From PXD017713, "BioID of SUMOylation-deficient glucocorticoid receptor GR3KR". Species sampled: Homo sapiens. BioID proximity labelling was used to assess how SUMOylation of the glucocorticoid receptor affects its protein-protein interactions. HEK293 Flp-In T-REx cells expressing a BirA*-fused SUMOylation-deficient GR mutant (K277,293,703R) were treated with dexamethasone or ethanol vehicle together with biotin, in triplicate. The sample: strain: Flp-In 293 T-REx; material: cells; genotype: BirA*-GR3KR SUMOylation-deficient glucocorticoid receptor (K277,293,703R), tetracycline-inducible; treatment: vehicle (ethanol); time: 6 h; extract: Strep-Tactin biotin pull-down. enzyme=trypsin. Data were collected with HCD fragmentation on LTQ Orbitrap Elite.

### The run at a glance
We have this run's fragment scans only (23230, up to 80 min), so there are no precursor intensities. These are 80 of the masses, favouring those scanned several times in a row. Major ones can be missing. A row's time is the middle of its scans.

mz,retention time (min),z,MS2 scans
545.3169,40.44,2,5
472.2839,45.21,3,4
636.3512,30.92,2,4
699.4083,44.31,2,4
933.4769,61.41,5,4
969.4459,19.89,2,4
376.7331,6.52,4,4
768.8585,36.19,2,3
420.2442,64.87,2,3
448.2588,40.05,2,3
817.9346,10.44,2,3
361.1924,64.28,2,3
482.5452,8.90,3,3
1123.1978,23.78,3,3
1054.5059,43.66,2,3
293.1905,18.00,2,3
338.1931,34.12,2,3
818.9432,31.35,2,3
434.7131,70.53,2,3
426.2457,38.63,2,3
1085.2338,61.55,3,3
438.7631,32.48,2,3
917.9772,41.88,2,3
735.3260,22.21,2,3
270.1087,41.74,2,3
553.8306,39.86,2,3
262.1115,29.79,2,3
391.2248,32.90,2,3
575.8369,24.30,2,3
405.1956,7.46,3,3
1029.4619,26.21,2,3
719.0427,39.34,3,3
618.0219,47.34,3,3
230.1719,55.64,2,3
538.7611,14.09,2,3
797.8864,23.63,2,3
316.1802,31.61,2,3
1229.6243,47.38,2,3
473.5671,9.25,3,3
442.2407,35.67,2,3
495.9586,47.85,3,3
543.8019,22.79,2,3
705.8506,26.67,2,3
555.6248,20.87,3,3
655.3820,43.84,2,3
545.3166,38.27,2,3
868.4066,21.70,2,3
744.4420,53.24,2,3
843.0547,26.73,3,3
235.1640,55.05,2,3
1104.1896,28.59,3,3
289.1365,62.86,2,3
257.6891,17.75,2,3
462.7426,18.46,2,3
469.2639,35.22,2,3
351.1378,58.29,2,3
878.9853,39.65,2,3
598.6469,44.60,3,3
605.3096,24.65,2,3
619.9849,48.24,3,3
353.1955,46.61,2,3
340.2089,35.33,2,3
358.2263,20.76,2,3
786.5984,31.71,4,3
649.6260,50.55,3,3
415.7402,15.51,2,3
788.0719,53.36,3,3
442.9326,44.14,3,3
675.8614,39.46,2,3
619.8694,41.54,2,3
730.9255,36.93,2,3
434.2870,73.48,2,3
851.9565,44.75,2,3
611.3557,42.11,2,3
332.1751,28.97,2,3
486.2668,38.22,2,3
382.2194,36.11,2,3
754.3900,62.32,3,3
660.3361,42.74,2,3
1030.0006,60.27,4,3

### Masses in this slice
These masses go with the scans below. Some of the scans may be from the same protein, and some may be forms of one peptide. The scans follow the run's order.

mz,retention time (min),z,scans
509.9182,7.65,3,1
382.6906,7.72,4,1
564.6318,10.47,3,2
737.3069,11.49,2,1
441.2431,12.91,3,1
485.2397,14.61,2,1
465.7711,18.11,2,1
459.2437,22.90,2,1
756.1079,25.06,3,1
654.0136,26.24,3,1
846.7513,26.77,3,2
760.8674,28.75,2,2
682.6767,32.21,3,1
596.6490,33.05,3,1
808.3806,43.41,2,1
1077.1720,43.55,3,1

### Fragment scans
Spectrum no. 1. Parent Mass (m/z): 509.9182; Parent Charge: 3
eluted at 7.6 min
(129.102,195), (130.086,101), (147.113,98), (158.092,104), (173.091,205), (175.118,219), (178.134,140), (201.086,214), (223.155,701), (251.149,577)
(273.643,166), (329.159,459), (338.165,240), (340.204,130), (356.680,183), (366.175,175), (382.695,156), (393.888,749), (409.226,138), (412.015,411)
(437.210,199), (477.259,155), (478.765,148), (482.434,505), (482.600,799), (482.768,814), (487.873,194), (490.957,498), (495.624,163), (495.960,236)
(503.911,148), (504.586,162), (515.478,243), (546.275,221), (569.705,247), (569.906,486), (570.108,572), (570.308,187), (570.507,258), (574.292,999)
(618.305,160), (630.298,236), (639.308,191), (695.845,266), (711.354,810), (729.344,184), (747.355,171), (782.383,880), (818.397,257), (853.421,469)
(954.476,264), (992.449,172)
Best match: HLDAHTAAHSQSPR (99%)
What each peak is: 574.292 y5+ | 782.383 y7+ | 711.354 y6+ | 223.155 a2+ | 251.149 b2+ | 853.421 y8+ | 329.159 b6-H2O++ | 695.845 y13++ | 954.476 y9+ | 338.165 b6++ | 630.298 y12-H2O++ | 546.275 y10++ | 175.118 y1+ | 173.091 TA internal | 437.210 b4+ | 639.308 y12++ | 366.175 b3+ | 382.695 y7-H2O++ | 503.911 prec-H2O+++ | 158.092 y1-NH3+

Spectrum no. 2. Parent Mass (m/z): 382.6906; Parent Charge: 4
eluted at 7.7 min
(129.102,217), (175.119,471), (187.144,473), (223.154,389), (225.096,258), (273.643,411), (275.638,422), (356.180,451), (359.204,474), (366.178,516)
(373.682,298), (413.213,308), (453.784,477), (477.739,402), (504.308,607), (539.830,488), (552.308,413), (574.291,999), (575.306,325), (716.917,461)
Same neutral mass as scan 1, in a different charge state and at about the same time. The peaks in common include that scan's b3+, y1+ and y5+.
Best match: HLDAHTAAHSQSPR (90%)
What each peak is: 574.291 y5+ | 366.178 b3+ | 359.204 y3+ | 175.119 y1+ | 356.180 y6++ | 223.154 a2+ | 373.682 b7++ | 225.096 HS internal

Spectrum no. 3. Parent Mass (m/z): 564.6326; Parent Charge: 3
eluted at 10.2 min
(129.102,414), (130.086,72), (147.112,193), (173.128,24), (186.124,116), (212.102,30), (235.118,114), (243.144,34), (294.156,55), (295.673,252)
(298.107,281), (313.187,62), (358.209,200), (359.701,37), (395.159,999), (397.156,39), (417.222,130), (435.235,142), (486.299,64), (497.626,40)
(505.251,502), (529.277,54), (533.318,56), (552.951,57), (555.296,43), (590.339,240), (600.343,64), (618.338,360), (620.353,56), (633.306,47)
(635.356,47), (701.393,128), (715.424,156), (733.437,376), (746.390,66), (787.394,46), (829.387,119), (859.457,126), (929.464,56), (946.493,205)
Best match: [Carbamidomethyl]-VHGPGIQSGTTNKPNK (70%)
What each peak is: 505.251 b5+ | 129.102 a1+ | 618.338 b6+ | 590.339 a6+ | 946.493 y9+ | 358.209 y3+ | 147.112 y1+ | 417.222 b8++ | 701.393 y6+ | 859.457 y8+ | 130.086 y1-NH3+ | 746.390 b7+ | 600.343 y5+ | 486.299 y4+ | 929.464 y9-NH3+ | 294.156 b2+ | 243.144 y2-H2O+ | 212.102 PN internal

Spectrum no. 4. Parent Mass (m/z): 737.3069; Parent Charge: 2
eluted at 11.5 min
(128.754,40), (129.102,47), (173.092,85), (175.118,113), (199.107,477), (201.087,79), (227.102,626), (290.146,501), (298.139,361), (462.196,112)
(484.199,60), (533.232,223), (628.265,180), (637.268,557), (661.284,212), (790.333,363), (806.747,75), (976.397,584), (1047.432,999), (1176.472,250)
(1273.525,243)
Best match: AEPEAGEEQAGDDR (99%)
What each peak is: 1047.432 y10+ | 227.102 EP internal | 976.397 y9+ | 637.268 y12++ | 290.146 y2+ | 199.107 EP-CO internal | 790.333 y7+ | 298.139 b3+ | 1176.472 y11+ | 1273.525 y12+ | 533.232 y5+ | 661.284 y6+ | 628.265 y12-H2O++ | 175.118 y1+ | 462.196 y4+ | 173.092 a2+ | 201.087 b2+

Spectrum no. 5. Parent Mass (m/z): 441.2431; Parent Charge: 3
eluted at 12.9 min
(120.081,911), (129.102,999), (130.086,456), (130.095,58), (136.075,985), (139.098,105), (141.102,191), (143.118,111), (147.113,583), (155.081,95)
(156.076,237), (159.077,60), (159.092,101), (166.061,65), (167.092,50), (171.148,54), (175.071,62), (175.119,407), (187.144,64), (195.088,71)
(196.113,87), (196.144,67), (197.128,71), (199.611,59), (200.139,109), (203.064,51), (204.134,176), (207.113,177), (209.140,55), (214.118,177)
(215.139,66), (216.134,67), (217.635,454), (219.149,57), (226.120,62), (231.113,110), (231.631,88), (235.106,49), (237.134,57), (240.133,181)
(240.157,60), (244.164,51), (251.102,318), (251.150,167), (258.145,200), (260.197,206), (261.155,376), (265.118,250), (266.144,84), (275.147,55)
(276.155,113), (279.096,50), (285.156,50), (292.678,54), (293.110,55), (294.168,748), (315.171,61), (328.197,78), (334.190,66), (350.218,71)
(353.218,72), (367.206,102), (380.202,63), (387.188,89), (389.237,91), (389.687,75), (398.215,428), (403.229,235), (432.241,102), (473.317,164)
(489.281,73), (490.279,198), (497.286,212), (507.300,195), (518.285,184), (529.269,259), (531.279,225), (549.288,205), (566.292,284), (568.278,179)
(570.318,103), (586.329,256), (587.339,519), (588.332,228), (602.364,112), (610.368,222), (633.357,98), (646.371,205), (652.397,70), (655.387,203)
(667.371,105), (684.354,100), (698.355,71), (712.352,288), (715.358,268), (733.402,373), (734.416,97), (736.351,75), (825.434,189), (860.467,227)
Best match: RHPASYLVHGGK (99%)
What each peak is: 129.102 y1-H2O+ | 136.075 immonium Y | 294.168 b2+ | 147.113 y1+ | 130.086 y1-NH3+ | 398.215 y4+ | 261.155 y3+ | 712.352 b6+ | 860.467 y8+ | 531.279 b9++ | 610.368 y6+ | 497.286 y5+ | 549.288 b5+ | 825.434 b7+ | 204.134 y2+ | 276.155 b2-H2O+ | 684.354 a6+ | 231.631 b4++ | 196.113 b3++ | 266.144 b5-H2O++ | 350.218 LVH internal | 380.202 y4-H2O+ | 199.611 y4++ | 275.147 b5++

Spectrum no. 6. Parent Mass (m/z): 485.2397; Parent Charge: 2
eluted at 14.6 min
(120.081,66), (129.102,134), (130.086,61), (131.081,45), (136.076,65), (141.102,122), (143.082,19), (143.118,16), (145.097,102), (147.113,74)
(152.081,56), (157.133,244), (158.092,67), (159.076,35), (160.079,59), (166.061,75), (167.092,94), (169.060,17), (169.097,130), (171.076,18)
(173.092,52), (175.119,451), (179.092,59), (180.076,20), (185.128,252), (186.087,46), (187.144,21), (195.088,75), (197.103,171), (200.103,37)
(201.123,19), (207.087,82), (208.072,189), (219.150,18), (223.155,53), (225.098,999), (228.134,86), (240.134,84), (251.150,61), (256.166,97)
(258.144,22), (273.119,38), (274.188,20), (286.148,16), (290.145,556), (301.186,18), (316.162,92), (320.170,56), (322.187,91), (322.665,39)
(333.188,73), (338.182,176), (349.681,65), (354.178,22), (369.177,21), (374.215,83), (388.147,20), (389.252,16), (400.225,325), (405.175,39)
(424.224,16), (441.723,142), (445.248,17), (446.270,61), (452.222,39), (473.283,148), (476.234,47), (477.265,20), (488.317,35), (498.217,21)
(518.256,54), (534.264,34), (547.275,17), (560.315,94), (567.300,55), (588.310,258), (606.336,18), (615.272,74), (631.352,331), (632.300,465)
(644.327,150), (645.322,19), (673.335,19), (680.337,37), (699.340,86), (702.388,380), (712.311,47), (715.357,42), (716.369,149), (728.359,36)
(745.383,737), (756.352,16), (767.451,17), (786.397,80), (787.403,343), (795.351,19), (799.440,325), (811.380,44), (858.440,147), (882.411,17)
Best match: SHLNLDDR (99%)
What each peak is: 225.098 b2+ | 745.383 y6+ | 290.145 y2+ | 632.300 y5+ | 175.119 y1+ | 338.182 b3+ | 197.103 a2+ | 441.723 y7++ | 207.087 b2-H2O+ | 615.272 y5-NH3+ | 158.092 y1-NH3+ | 320.170 b3-H2O+ | 518.256 y4+ | 476.234 prec-H2O++ | 405.175 y3+ | 452.222 b4+ | 273.119 y2-NH3+ | 680.337 b6+ | 728.359 y6-NH3+ | 388.147 y3-NH3+

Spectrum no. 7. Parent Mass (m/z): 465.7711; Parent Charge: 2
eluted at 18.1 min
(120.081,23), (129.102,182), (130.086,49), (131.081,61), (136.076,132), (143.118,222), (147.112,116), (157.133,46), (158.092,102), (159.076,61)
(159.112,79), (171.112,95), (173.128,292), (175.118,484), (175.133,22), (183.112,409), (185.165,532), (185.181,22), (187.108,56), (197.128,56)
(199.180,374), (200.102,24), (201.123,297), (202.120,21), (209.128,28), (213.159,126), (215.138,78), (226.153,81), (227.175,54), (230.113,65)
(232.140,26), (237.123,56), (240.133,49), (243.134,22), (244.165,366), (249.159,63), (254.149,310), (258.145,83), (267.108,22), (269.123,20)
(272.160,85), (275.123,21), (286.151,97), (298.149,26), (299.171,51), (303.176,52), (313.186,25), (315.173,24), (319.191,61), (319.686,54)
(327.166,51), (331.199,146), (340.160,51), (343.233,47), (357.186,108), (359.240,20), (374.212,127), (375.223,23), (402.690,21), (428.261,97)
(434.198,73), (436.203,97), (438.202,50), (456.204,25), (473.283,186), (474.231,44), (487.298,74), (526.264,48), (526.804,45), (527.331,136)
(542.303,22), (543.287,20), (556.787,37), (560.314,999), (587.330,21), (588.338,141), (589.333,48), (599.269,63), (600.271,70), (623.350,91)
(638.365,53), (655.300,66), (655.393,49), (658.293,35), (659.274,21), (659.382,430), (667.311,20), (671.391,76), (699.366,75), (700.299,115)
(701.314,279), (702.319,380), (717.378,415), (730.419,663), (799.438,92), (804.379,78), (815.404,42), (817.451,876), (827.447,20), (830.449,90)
Best match: ISAVSVAQR (99%)
What each peak is: 560.314 y5+ | 817.451 y8+ | 730.419 y7+ | 175.118 y1+ | 659.382 y6+ | 183.112 b2-H2O+ | 244.165 a3+ | 254.149 b3-H2O+ | 201.123 b2+ | 173.128 a2+ | 143.118 AV-CO internal | 473.283 y4+ | 374.212 y3+ | 357.186 y3-NH3+ | 158.092 y1-NH3+ | 286.151 y2-NH3+ | 171.112 AV internal | 799.438 y8-H2O+ | 272.160 b3+ | 258.145 SAV internal | 159.112 VS-CO internal | 159.076 SA internal | 131.081 SA-CO internal | 187.108 VS internal | 303.176 y2+ | 299.171 VAQ internal | 240.133 SAV-H2O internal | 200.102 AQ internal | 542.303 y5-H2O+ | 543.287 y5-NH3+

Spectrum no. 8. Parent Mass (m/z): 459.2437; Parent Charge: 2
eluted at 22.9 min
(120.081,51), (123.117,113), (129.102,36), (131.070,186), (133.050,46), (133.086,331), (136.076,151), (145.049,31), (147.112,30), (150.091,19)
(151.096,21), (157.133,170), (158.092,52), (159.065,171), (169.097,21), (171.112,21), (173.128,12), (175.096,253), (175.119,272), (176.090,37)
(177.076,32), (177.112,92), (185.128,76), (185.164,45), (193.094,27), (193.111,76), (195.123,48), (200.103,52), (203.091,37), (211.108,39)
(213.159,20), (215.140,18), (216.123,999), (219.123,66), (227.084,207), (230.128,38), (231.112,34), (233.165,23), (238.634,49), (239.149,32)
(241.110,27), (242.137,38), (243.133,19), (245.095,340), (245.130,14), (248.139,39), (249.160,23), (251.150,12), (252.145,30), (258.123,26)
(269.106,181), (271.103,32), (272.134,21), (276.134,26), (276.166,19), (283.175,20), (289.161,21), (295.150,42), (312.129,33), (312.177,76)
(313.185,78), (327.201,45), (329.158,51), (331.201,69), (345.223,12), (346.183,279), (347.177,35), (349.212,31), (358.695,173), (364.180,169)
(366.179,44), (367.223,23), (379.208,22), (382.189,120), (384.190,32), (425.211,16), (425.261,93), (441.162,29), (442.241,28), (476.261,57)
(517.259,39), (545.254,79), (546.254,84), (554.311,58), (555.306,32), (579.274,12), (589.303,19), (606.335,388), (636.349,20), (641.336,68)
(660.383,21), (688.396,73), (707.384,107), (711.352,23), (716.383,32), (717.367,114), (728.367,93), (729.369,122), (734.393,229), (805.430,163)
Best match: SLYELHR (85%)
What each peak is: 175.119 y1+ | 136.076 immonium Y | 717.367 y5+ | 425.261 y3+ | 312.177 y2+ | 158.092 y1-NH3+ | 295.150 y2-NH3+ | 173.128 a2+

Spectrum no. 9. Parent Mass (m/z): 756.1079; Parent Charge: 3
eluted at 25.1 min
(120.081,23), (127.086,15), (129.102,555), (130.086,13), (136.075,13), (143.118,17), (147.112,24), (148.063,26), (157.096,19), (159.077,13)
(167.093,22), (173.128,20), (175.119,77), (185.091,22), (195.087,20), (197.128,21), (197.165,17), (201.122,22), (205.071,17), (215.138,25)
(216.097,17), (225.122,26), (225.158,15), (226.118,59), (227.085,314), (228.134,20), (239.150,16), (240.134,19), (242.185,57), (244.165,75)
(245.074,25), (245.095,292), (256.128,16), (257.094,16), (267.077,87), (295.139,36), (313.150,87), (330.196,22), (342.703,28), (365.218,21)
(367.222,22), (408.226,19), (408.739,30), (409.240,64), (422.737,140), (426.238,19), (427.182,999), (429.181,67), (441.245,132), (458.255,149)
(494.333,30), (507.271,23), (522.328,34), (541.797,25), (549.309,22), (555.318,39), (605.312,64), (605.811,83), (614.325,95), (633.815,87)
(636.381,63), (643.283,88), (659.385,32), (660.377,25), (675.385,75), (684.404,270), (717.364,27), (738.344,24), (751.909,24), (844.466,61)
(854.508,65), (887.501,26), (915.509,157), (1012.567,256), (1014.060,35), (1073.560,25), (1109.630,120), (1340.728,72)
Best match: unknown

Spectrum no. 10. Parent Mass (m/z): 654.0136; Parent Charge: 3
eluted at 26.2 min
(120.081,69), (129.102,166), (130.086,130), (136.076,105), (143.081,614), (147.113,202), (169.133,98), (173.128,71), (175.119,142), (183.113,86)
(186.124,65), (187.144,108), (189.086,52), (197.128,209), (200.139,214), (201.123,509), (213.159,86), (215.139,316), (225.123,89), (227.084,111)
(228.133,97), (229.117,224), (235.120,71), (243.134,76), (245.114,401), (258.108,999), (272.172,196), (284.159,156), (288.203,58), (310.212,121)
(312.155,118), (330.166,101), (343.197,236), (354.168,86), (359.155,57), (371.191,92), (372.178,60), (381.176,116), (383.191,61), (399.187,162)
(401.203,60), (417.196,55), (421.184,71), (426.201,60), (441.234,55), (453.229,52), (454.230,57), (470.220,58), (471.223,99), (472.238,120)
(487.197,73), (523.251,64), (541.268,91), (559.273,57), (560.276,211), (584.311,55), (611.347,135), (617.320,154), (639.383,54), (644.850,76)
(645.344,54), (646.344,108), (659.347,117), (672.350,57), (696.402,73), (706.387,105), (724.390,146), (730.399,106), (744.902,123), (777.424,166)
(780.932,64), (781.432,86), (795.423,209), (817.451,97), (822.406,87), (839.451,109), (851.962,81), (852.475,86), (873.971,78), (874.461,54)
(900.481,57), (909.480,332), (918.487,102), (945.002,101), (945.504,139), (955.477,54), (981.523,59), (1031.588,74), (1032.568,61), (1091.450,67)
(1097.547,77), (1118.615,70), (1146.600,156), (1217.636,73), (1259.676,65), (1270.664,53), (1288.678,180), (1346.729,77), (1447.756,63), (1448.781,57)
Best match: unassigned

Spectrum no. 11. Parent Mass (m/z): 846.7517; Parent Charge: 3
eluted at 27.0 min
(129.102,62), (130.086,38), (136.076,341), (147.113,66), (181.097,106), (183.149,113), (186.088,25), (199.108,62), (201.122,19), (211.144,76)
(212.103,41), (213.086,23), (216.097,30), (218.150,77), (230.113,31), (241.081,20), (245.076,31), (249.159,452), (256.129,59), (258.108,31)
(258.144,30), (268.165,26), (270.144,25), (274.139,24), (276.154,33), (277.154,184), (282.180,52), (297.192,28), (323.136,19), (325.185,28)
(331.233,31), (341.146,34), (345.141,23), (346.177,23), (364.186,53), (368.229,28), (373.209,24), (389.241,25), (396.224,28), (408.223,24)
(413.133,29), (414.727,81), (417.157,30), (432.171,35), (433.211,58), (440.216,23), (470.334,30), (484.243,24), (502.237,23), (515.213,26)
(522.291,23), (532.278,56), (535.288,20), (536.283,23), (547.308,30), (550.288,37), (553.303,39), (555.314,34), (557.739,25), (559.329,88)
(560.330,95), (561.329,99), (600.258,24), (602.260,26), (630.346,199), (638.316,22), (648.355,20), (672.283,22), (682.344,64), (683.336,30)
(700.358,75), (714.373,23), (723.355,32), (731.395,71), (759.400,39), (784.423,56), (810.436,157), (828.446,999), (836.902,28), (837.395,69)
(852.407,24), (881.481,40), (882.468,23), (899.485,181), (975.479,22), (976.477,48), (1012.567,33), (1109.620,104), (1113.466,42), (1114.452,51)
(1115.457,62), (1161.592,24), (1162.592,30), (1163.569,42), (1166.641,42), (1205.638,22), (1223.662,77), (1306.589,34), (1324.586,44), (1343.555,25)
Best match: unknown

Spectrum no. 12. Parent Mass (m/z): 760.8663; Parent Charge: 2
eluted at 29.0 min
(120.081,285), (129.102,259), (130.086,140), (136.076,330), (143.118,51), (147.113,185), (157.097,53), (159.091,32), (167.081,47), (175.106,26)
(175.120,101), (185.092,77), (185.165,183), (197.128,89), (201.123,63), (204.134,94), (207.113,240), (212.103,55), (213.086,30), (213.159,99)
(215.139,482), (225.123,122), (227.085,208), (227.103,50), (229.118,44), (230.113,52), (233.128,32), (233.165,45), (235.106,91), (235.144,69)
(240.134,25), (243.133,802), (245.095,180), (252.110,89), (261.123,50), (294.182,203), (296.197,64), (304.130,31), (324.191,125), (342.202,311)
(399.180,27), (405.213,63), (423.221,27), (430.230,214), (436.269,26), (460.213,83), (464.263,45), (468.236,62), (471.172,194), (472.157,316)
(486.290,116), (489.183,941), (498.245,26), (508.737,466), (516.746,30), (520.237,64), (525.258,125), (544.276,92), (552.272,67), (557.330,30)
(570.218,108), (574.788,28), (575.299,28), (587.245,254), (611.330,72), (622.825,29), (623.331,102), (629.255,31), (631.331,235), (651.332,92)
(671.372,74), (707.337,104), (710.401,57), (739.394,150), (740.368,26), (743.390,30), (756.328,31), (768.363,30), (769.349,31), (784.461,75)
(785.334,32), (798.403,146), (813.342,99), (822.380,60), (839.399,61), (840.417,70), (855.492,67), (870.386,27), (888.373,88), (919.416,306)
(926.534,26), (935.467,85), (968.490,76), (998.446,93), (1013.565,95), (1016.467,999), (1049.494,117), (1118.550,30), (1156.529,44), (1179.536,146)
Best match: ELVYPPDYNPEGK (99%)
What each peak is: 1016.467 y9+ | 243.133 b2+ | 215.139 a2+ | 508.737 y9++ | 136.076 immonium Y | 342.202 b3+ | 919.416 y8+ | 129.102 y1-H2O+ | 587.245 PPDYN internal | 430.230 y4+ | 147.113 y1+ | 1179.536 y10+ | 130.086 y1-NH3+ | 324.191 b3-H2O+ | 225.123 b2-H2O+ | 707.337 y6+ | 204.134 y2+ | 544.276 y5+ | 460.213 y8++

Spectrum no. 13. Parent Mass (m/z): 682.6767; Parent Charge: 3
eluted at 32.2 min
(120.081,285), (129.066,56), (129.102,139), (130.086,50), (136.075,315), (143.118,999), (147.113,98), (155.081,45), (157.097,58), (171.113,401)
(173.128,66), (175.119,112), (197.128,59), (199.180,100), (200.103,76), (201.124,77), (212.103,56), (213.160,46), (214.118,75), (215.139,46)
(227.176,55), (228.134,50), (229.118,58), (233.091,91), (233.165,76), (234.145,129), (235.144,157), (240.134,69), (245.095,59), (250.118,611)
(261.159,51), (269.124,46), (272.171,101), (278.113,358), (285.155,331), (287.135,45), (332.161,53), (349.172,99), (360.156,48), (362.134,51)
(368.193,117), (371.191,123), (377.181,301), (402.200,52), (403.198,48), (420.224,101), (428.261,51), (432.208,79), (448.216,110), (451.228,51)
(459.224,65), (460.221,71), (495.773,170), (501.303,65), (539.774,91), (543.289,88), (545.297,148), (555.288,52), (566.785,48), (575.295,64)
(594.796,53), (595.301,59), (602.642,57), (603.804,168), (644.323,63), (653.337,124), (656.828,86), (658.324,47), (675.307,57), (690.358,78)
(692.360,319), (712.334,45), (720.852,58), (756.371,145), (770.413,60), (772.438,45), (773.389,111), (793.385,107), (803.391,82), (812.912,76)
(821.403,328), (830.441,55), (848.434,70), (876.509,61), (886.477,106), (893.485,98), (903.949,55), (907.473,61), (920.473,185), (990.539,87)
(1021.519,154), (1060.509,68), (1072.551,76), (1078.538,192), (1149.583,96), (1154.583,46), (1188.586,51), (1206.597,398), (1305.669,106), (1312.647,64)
Best match: not identified

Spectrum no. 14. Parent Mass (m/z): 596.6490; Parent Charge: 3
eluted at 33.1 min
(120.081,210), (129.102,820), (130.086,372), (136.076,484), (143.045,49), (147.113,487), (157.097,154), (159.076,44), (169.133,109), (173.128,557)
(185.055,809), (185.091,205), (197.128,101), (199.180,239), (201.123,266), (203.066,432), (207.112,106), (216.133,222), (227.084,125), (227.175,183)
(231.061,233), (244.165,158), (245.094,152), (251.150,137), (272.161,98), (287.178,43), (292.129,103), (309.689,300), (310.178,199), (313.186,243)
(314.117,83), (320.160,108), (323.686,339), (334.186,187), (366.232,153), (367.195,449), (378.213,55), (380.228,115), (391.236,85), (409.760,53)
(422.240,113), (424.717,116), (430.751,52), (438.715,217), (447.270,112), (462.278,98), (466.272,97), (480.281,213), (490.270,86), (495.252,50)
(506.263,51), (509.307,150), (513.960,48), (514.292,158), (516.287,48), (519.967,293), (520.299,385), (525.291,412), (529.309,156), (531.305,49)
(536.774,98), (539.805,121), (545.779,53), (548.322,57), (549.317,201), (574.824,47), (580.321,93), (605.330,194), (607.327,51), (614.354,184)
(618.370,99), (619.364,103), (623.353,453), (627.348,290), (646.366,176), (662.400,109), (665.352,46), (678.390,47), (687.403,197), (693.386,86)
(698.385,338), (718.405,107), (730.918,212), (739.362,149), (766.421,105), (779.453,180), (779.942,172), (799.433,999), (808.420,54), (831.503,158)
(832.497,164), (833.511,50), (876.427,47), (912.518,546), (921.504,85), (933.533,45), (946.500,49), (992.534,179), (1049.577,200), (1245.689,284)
Best match: DDPSKPVHLTAFLGYK (99%)
What each peak is: 799.433 y7+ | 129.102 y1-H2O+ | 912.518 y8+ | 147.113 y1+ | 136.076 immonium Y | 623.353 y11++ | 367.195 y3+ | 203.066 a2+ | 525.291 y9++ | 520.299 y14+++ isotope | 130.086 y1-NH3+ | 698.385 y6+ | 519.967 y14+++ | 627.348 y5+ | 1245.689 y11+ | 313.186 PSK internal | 231.061 b2+ | 216.133 SK internal | 438.715 b8++ | 480.281 y4+ | 730.918 y13++ | 120.081 immonium F | 185.091 PS internal | 1049.577 y9+ | 310.178 y2+ | 687.403 y12++ | 334.186 PVH internal | 614.354 y11-H2O++ | 646.366 PSKPVH internal | 157.097 PS-CO internal | 509.307 PSKPV internal | 739.362 b7+ | 251.150 HL internal | 447.270 PVHL internal | 169.133 PV-CO internal | 320.160 TAF internal | 197.128 PV internal | 462.278 KPVH internal | 536.774 b10-H2O++ | 548.322 PVHLT internal | 545.779 b10++ | 495.252 b9++ | 516.287 y9-H2O++ | 574.824 y10++ | 876.427 b8+ | 678.390 y12-H2O++

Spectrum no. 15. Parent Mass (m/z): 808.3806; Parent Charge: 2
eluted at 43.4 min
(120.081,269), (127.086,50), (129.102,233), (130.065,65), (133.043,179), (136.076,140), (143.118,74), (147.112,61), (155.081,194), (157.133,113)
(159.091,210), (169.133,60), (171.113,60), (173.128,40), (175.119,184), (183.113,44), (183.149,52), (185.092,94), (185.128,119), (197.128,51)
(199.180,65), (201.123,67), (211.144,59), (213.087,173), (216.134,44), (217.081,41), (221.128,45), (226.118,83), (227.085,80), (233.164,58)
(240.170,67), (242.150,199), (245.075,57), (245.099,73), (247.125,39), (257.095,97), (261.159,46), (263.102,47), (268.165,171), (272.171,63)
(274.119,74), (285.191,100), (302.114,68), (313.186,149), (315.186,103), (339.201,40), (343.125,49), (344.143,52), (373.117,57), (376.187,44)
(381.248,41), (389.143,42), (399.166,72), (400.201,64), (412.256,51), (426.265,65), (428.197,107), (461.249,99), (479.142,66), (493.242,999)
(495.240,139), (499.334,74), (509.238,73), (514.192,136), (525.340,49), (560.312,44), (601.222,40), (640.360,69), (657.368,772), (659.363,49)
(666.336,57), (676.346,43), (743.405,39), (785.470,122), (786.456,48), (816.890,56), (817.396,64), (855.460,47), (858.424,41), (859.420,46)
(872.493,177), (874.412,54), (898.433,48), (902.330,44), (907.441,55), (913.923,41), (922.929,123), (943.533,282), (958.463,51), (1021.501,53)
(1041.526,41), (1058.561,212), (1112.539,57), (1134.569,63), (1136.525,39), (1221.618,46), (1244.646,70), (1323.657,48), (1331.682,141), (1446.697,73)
Best match: ALGALVDSC[Carbamidomethyl]APGLC[Carbamidomethyl]PD (80%)
What each peak is: 242.150 b3+ | 133.043 immonium C(cam) | 213.087 y2-H2O+ | 313.186 b4+ | 185.128 b2+ | 157.133 a2+ | 285.191 a4+ | 640.360 b7+ | 373.117 y3-H2O+ | 1112.539 b12+ | 958.463 b10+ | 525.340 b6+

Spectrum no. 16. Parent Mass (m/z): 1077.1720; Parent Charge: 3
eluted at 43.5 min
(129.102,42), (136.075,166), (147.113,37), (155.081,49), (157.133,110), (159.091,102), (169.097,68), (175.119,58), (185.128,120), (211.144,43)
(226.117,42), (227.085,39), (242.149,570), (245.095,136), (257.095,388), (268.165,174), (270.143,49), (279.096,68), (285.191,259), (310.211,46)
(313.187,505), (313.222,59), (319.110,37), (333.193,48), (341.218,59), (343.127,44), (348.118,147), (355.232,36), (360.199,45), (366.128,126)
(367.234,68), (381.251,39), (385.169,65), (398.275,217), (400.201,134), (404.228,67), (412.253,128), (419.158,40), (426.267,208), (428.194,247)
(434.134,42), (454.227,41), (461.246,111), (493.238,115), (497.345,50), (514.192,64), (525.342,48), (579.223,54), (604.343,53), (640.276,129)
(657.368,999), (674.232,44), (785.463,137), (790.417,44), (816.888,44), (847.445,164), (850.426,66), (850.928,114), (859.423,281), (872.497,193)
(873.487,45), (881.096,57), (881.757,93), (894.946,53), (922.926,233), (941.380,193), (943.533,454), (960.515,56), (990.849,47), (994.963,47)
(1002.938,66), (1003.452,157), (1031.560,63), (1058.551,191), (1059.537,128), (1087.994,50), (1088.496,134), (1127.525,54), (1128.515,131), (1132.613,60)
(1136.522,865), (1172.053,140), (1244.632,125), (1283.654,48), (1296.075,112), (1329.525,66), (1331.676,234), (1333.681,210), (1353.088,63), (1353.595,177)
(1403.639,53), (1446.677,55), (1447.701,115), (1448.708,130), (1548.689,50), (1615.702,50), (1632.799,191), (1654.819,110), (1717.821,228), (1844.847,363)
Best match: ALGALVDSC[Carbamidomethyl]APGLC[Carbamidomethyl]PDWDSWDASKPVTNAR (99%)
What each peak is: 657.368 y6+ | 1136.522 y20++ | 242.149 b3+ | 313.187 b4+ | 943.533 y9+ | 1844.847 y16+ | 285.191 a4+ | 428.194 PGLC[Carbamidomethyl] internal | 1331.676 y12+ | 922.926 y16++ | 398.275 a5+ | 426.267 b5+ | 872.497 y8+ | 1058.551 y10+ | 1632.799 y14+ | 1353.595 y24++ isotope | 268.165 PGL internal | 1172.053 y21++ | 785.463 y7+ | 640.276 PGLC[Carbamidomethyl]PD internal | 412.253 SKPV internal | 1244.632 y11+ | 185.128 b2+ | 461.246 y4+ | 157.133 a2+ | 159.091 immonium W | 169.097 AP internal | 1002.938 y17++ | 514.192 PDWD internal | 1353.088 y24++ | 341.218 GALV internal | 175.119 y1+ | 1446.677 y13+ | 1127.525 y20-H2O++ | 1087.994 y19++ | 497.345 a6+ | 155.081 PG internal | 525.342 b6+ | 360.199 y3+ | 816.888 y14++ | 226.117 APG internal | 434.134 DSC[Carbamidomethyl]A internal | 355.232 LGAL internal

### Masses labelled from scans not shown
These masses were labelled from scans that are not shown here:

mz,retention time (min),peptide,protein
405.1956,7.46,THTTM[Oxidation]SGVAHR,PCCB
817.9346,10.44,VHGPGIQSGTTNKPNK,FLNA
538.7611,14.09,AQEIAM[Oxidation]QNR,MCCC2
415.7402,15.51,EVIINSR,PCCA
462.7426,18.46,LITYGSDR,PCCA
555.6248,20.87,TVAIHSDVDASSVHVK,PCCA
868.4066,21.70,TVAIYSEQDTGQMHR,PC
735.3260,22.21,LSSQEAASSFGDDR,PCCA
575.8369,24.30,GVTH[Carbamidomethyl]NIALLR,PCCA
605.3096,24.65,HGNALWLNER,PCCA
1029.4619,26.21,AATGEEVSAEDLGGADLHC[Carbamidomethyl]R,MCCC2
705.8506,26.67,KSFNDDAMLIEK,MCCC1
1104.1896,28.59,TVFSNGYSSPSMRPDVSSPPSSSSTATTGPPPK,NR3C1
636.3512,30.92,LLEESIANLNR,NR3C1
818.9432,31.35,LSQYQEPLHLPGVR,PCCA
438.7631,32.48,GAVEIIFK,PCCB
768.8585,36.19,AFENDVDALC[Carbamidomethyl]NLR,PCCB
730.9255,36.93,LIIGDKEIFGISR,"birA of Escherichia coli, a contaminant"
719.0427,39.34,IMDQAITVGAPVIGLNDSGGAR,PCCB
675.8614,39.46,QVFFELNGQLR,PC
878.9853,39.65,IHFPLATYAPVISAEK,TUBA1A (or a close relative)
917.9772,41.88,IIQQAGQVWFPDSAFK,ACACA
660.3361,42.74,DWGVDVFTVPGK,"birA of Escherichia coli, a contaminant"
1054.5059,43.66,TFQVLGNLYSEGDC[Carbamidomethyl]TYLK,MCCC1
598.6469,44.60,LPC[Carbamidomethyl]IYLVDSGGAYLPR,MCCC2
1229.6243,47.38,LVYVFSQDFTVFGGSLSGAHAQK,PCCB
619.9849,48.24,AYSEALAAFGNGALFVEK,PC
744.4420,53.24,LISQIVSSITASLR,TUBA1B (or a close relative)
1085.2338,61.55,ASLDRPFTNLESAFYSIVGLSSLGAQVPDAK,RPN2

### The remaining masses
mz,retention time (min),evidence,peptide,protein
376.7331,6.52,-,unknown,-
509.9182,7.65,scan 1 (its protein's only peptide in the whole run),HLDAHTAAHSQSPR,SUN1 (rests on one peptide)
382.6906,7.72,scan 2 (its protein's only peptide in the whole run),HLDAHTAAHSQSPR,SUN1 (rests on one peptide)
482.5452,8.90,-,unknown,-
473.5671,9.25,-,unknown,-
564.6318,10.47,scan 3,[Carbamidomethyl]-VHGPGIQSGTTNKPNK (uncertain),"FLNA, if the peptide is right"
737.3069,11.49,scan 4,AEPEAGEEQAGDDR,RRP1
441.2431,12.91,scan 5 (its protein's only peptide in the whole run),RHPASYLVHGGK,PHF8 (rests on one peptide)
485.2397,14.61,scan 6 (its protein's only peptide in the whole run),SHLNLDDR,NOL9 (rests on one peptide)
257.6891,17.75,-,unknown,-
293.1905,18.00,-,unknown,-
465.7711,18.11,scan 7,ISAVSVAQR,DHX30
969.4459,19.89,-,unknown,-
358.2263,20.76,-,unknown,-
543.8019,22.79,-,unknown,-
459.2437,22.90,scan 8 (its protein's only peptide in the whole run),SLYELHR,RING1 (rests on one peptide)
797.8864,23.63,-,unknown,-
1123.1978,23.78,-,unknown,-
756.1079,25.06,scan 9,unknown,-
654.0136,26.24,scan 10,unknown,-
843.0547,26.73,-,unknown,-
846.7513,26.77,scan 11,unknown,-
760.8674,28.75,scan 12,ELVYPPDYNPEGK,XRCC6
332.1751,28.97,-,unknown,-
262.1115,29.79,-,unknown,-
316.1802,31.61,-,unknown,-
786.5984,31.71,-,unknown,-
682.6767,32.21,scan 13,unknown,-
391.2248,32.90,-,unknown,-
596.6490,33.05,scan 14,DDPSKPVHLTAFLGYK,RPL3
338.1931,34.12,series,"probably an ethoxylated polymer, in a series 44.026 Da apart in neutral mass",-
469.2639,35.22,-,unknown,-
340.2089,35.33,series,"probably an ethoxylated polymer, in a series 44.026 Da apart in neutral mass",-
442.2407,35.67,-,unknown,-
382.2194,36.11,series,"probably an ethoxylated polymer, in a series 44.026 Da apart in neutral mass",-
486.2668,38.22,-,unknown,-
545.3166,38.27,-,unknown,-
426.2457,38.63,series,"probably an ethoxylated polymer, in a series 44.026 Da apart in neutral mass",-
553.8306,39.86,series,"probably an ethoxylated polymer, in a series 44.026 Da apart in neutral mass",-
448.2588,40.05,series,"probably an ethoxylated polymer, in a series 44.026 Da apart in neutral mass",-
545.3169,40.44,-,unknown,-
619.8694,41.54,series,"probably an ethoxylated polymer, in a series 44.026 Da apart in neutral mass",-
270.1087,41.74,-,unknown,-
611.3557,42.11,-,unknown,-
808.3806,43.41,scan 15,ALGALVDSC[Carbamidomethyl]APGLC[Carbamidomethyl]PD (uncertain),"FLNA (or a close relative), if the peptide is right"
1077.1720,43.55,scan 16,ALGALVDSC[Carbamidomethyl]APGLC[Carbamidomethyl]PDWDSWDASKPVTNAR,FLNA
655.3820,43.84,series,"probably an ethoxylated polymer, in a series 44.026 Da apart in neutral mass",-
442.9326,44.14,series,"probably an ethoxylated polymer, in a series 44.026 Da apart in neutral mass",-
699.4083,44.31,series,"probably an ethoxylated polymer, in a series 44.026 Da apart in neutral mass",-
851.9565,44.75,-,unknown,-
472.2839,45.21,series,"probably an ethoxylated polymer, in a series 44.026 Da apart in neutral mass",-
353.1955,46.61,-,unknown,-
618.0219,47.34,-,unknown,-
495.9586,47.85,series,"probably an ethoxylated polymer, in a series 44.026 Da apart in neutral mass",-
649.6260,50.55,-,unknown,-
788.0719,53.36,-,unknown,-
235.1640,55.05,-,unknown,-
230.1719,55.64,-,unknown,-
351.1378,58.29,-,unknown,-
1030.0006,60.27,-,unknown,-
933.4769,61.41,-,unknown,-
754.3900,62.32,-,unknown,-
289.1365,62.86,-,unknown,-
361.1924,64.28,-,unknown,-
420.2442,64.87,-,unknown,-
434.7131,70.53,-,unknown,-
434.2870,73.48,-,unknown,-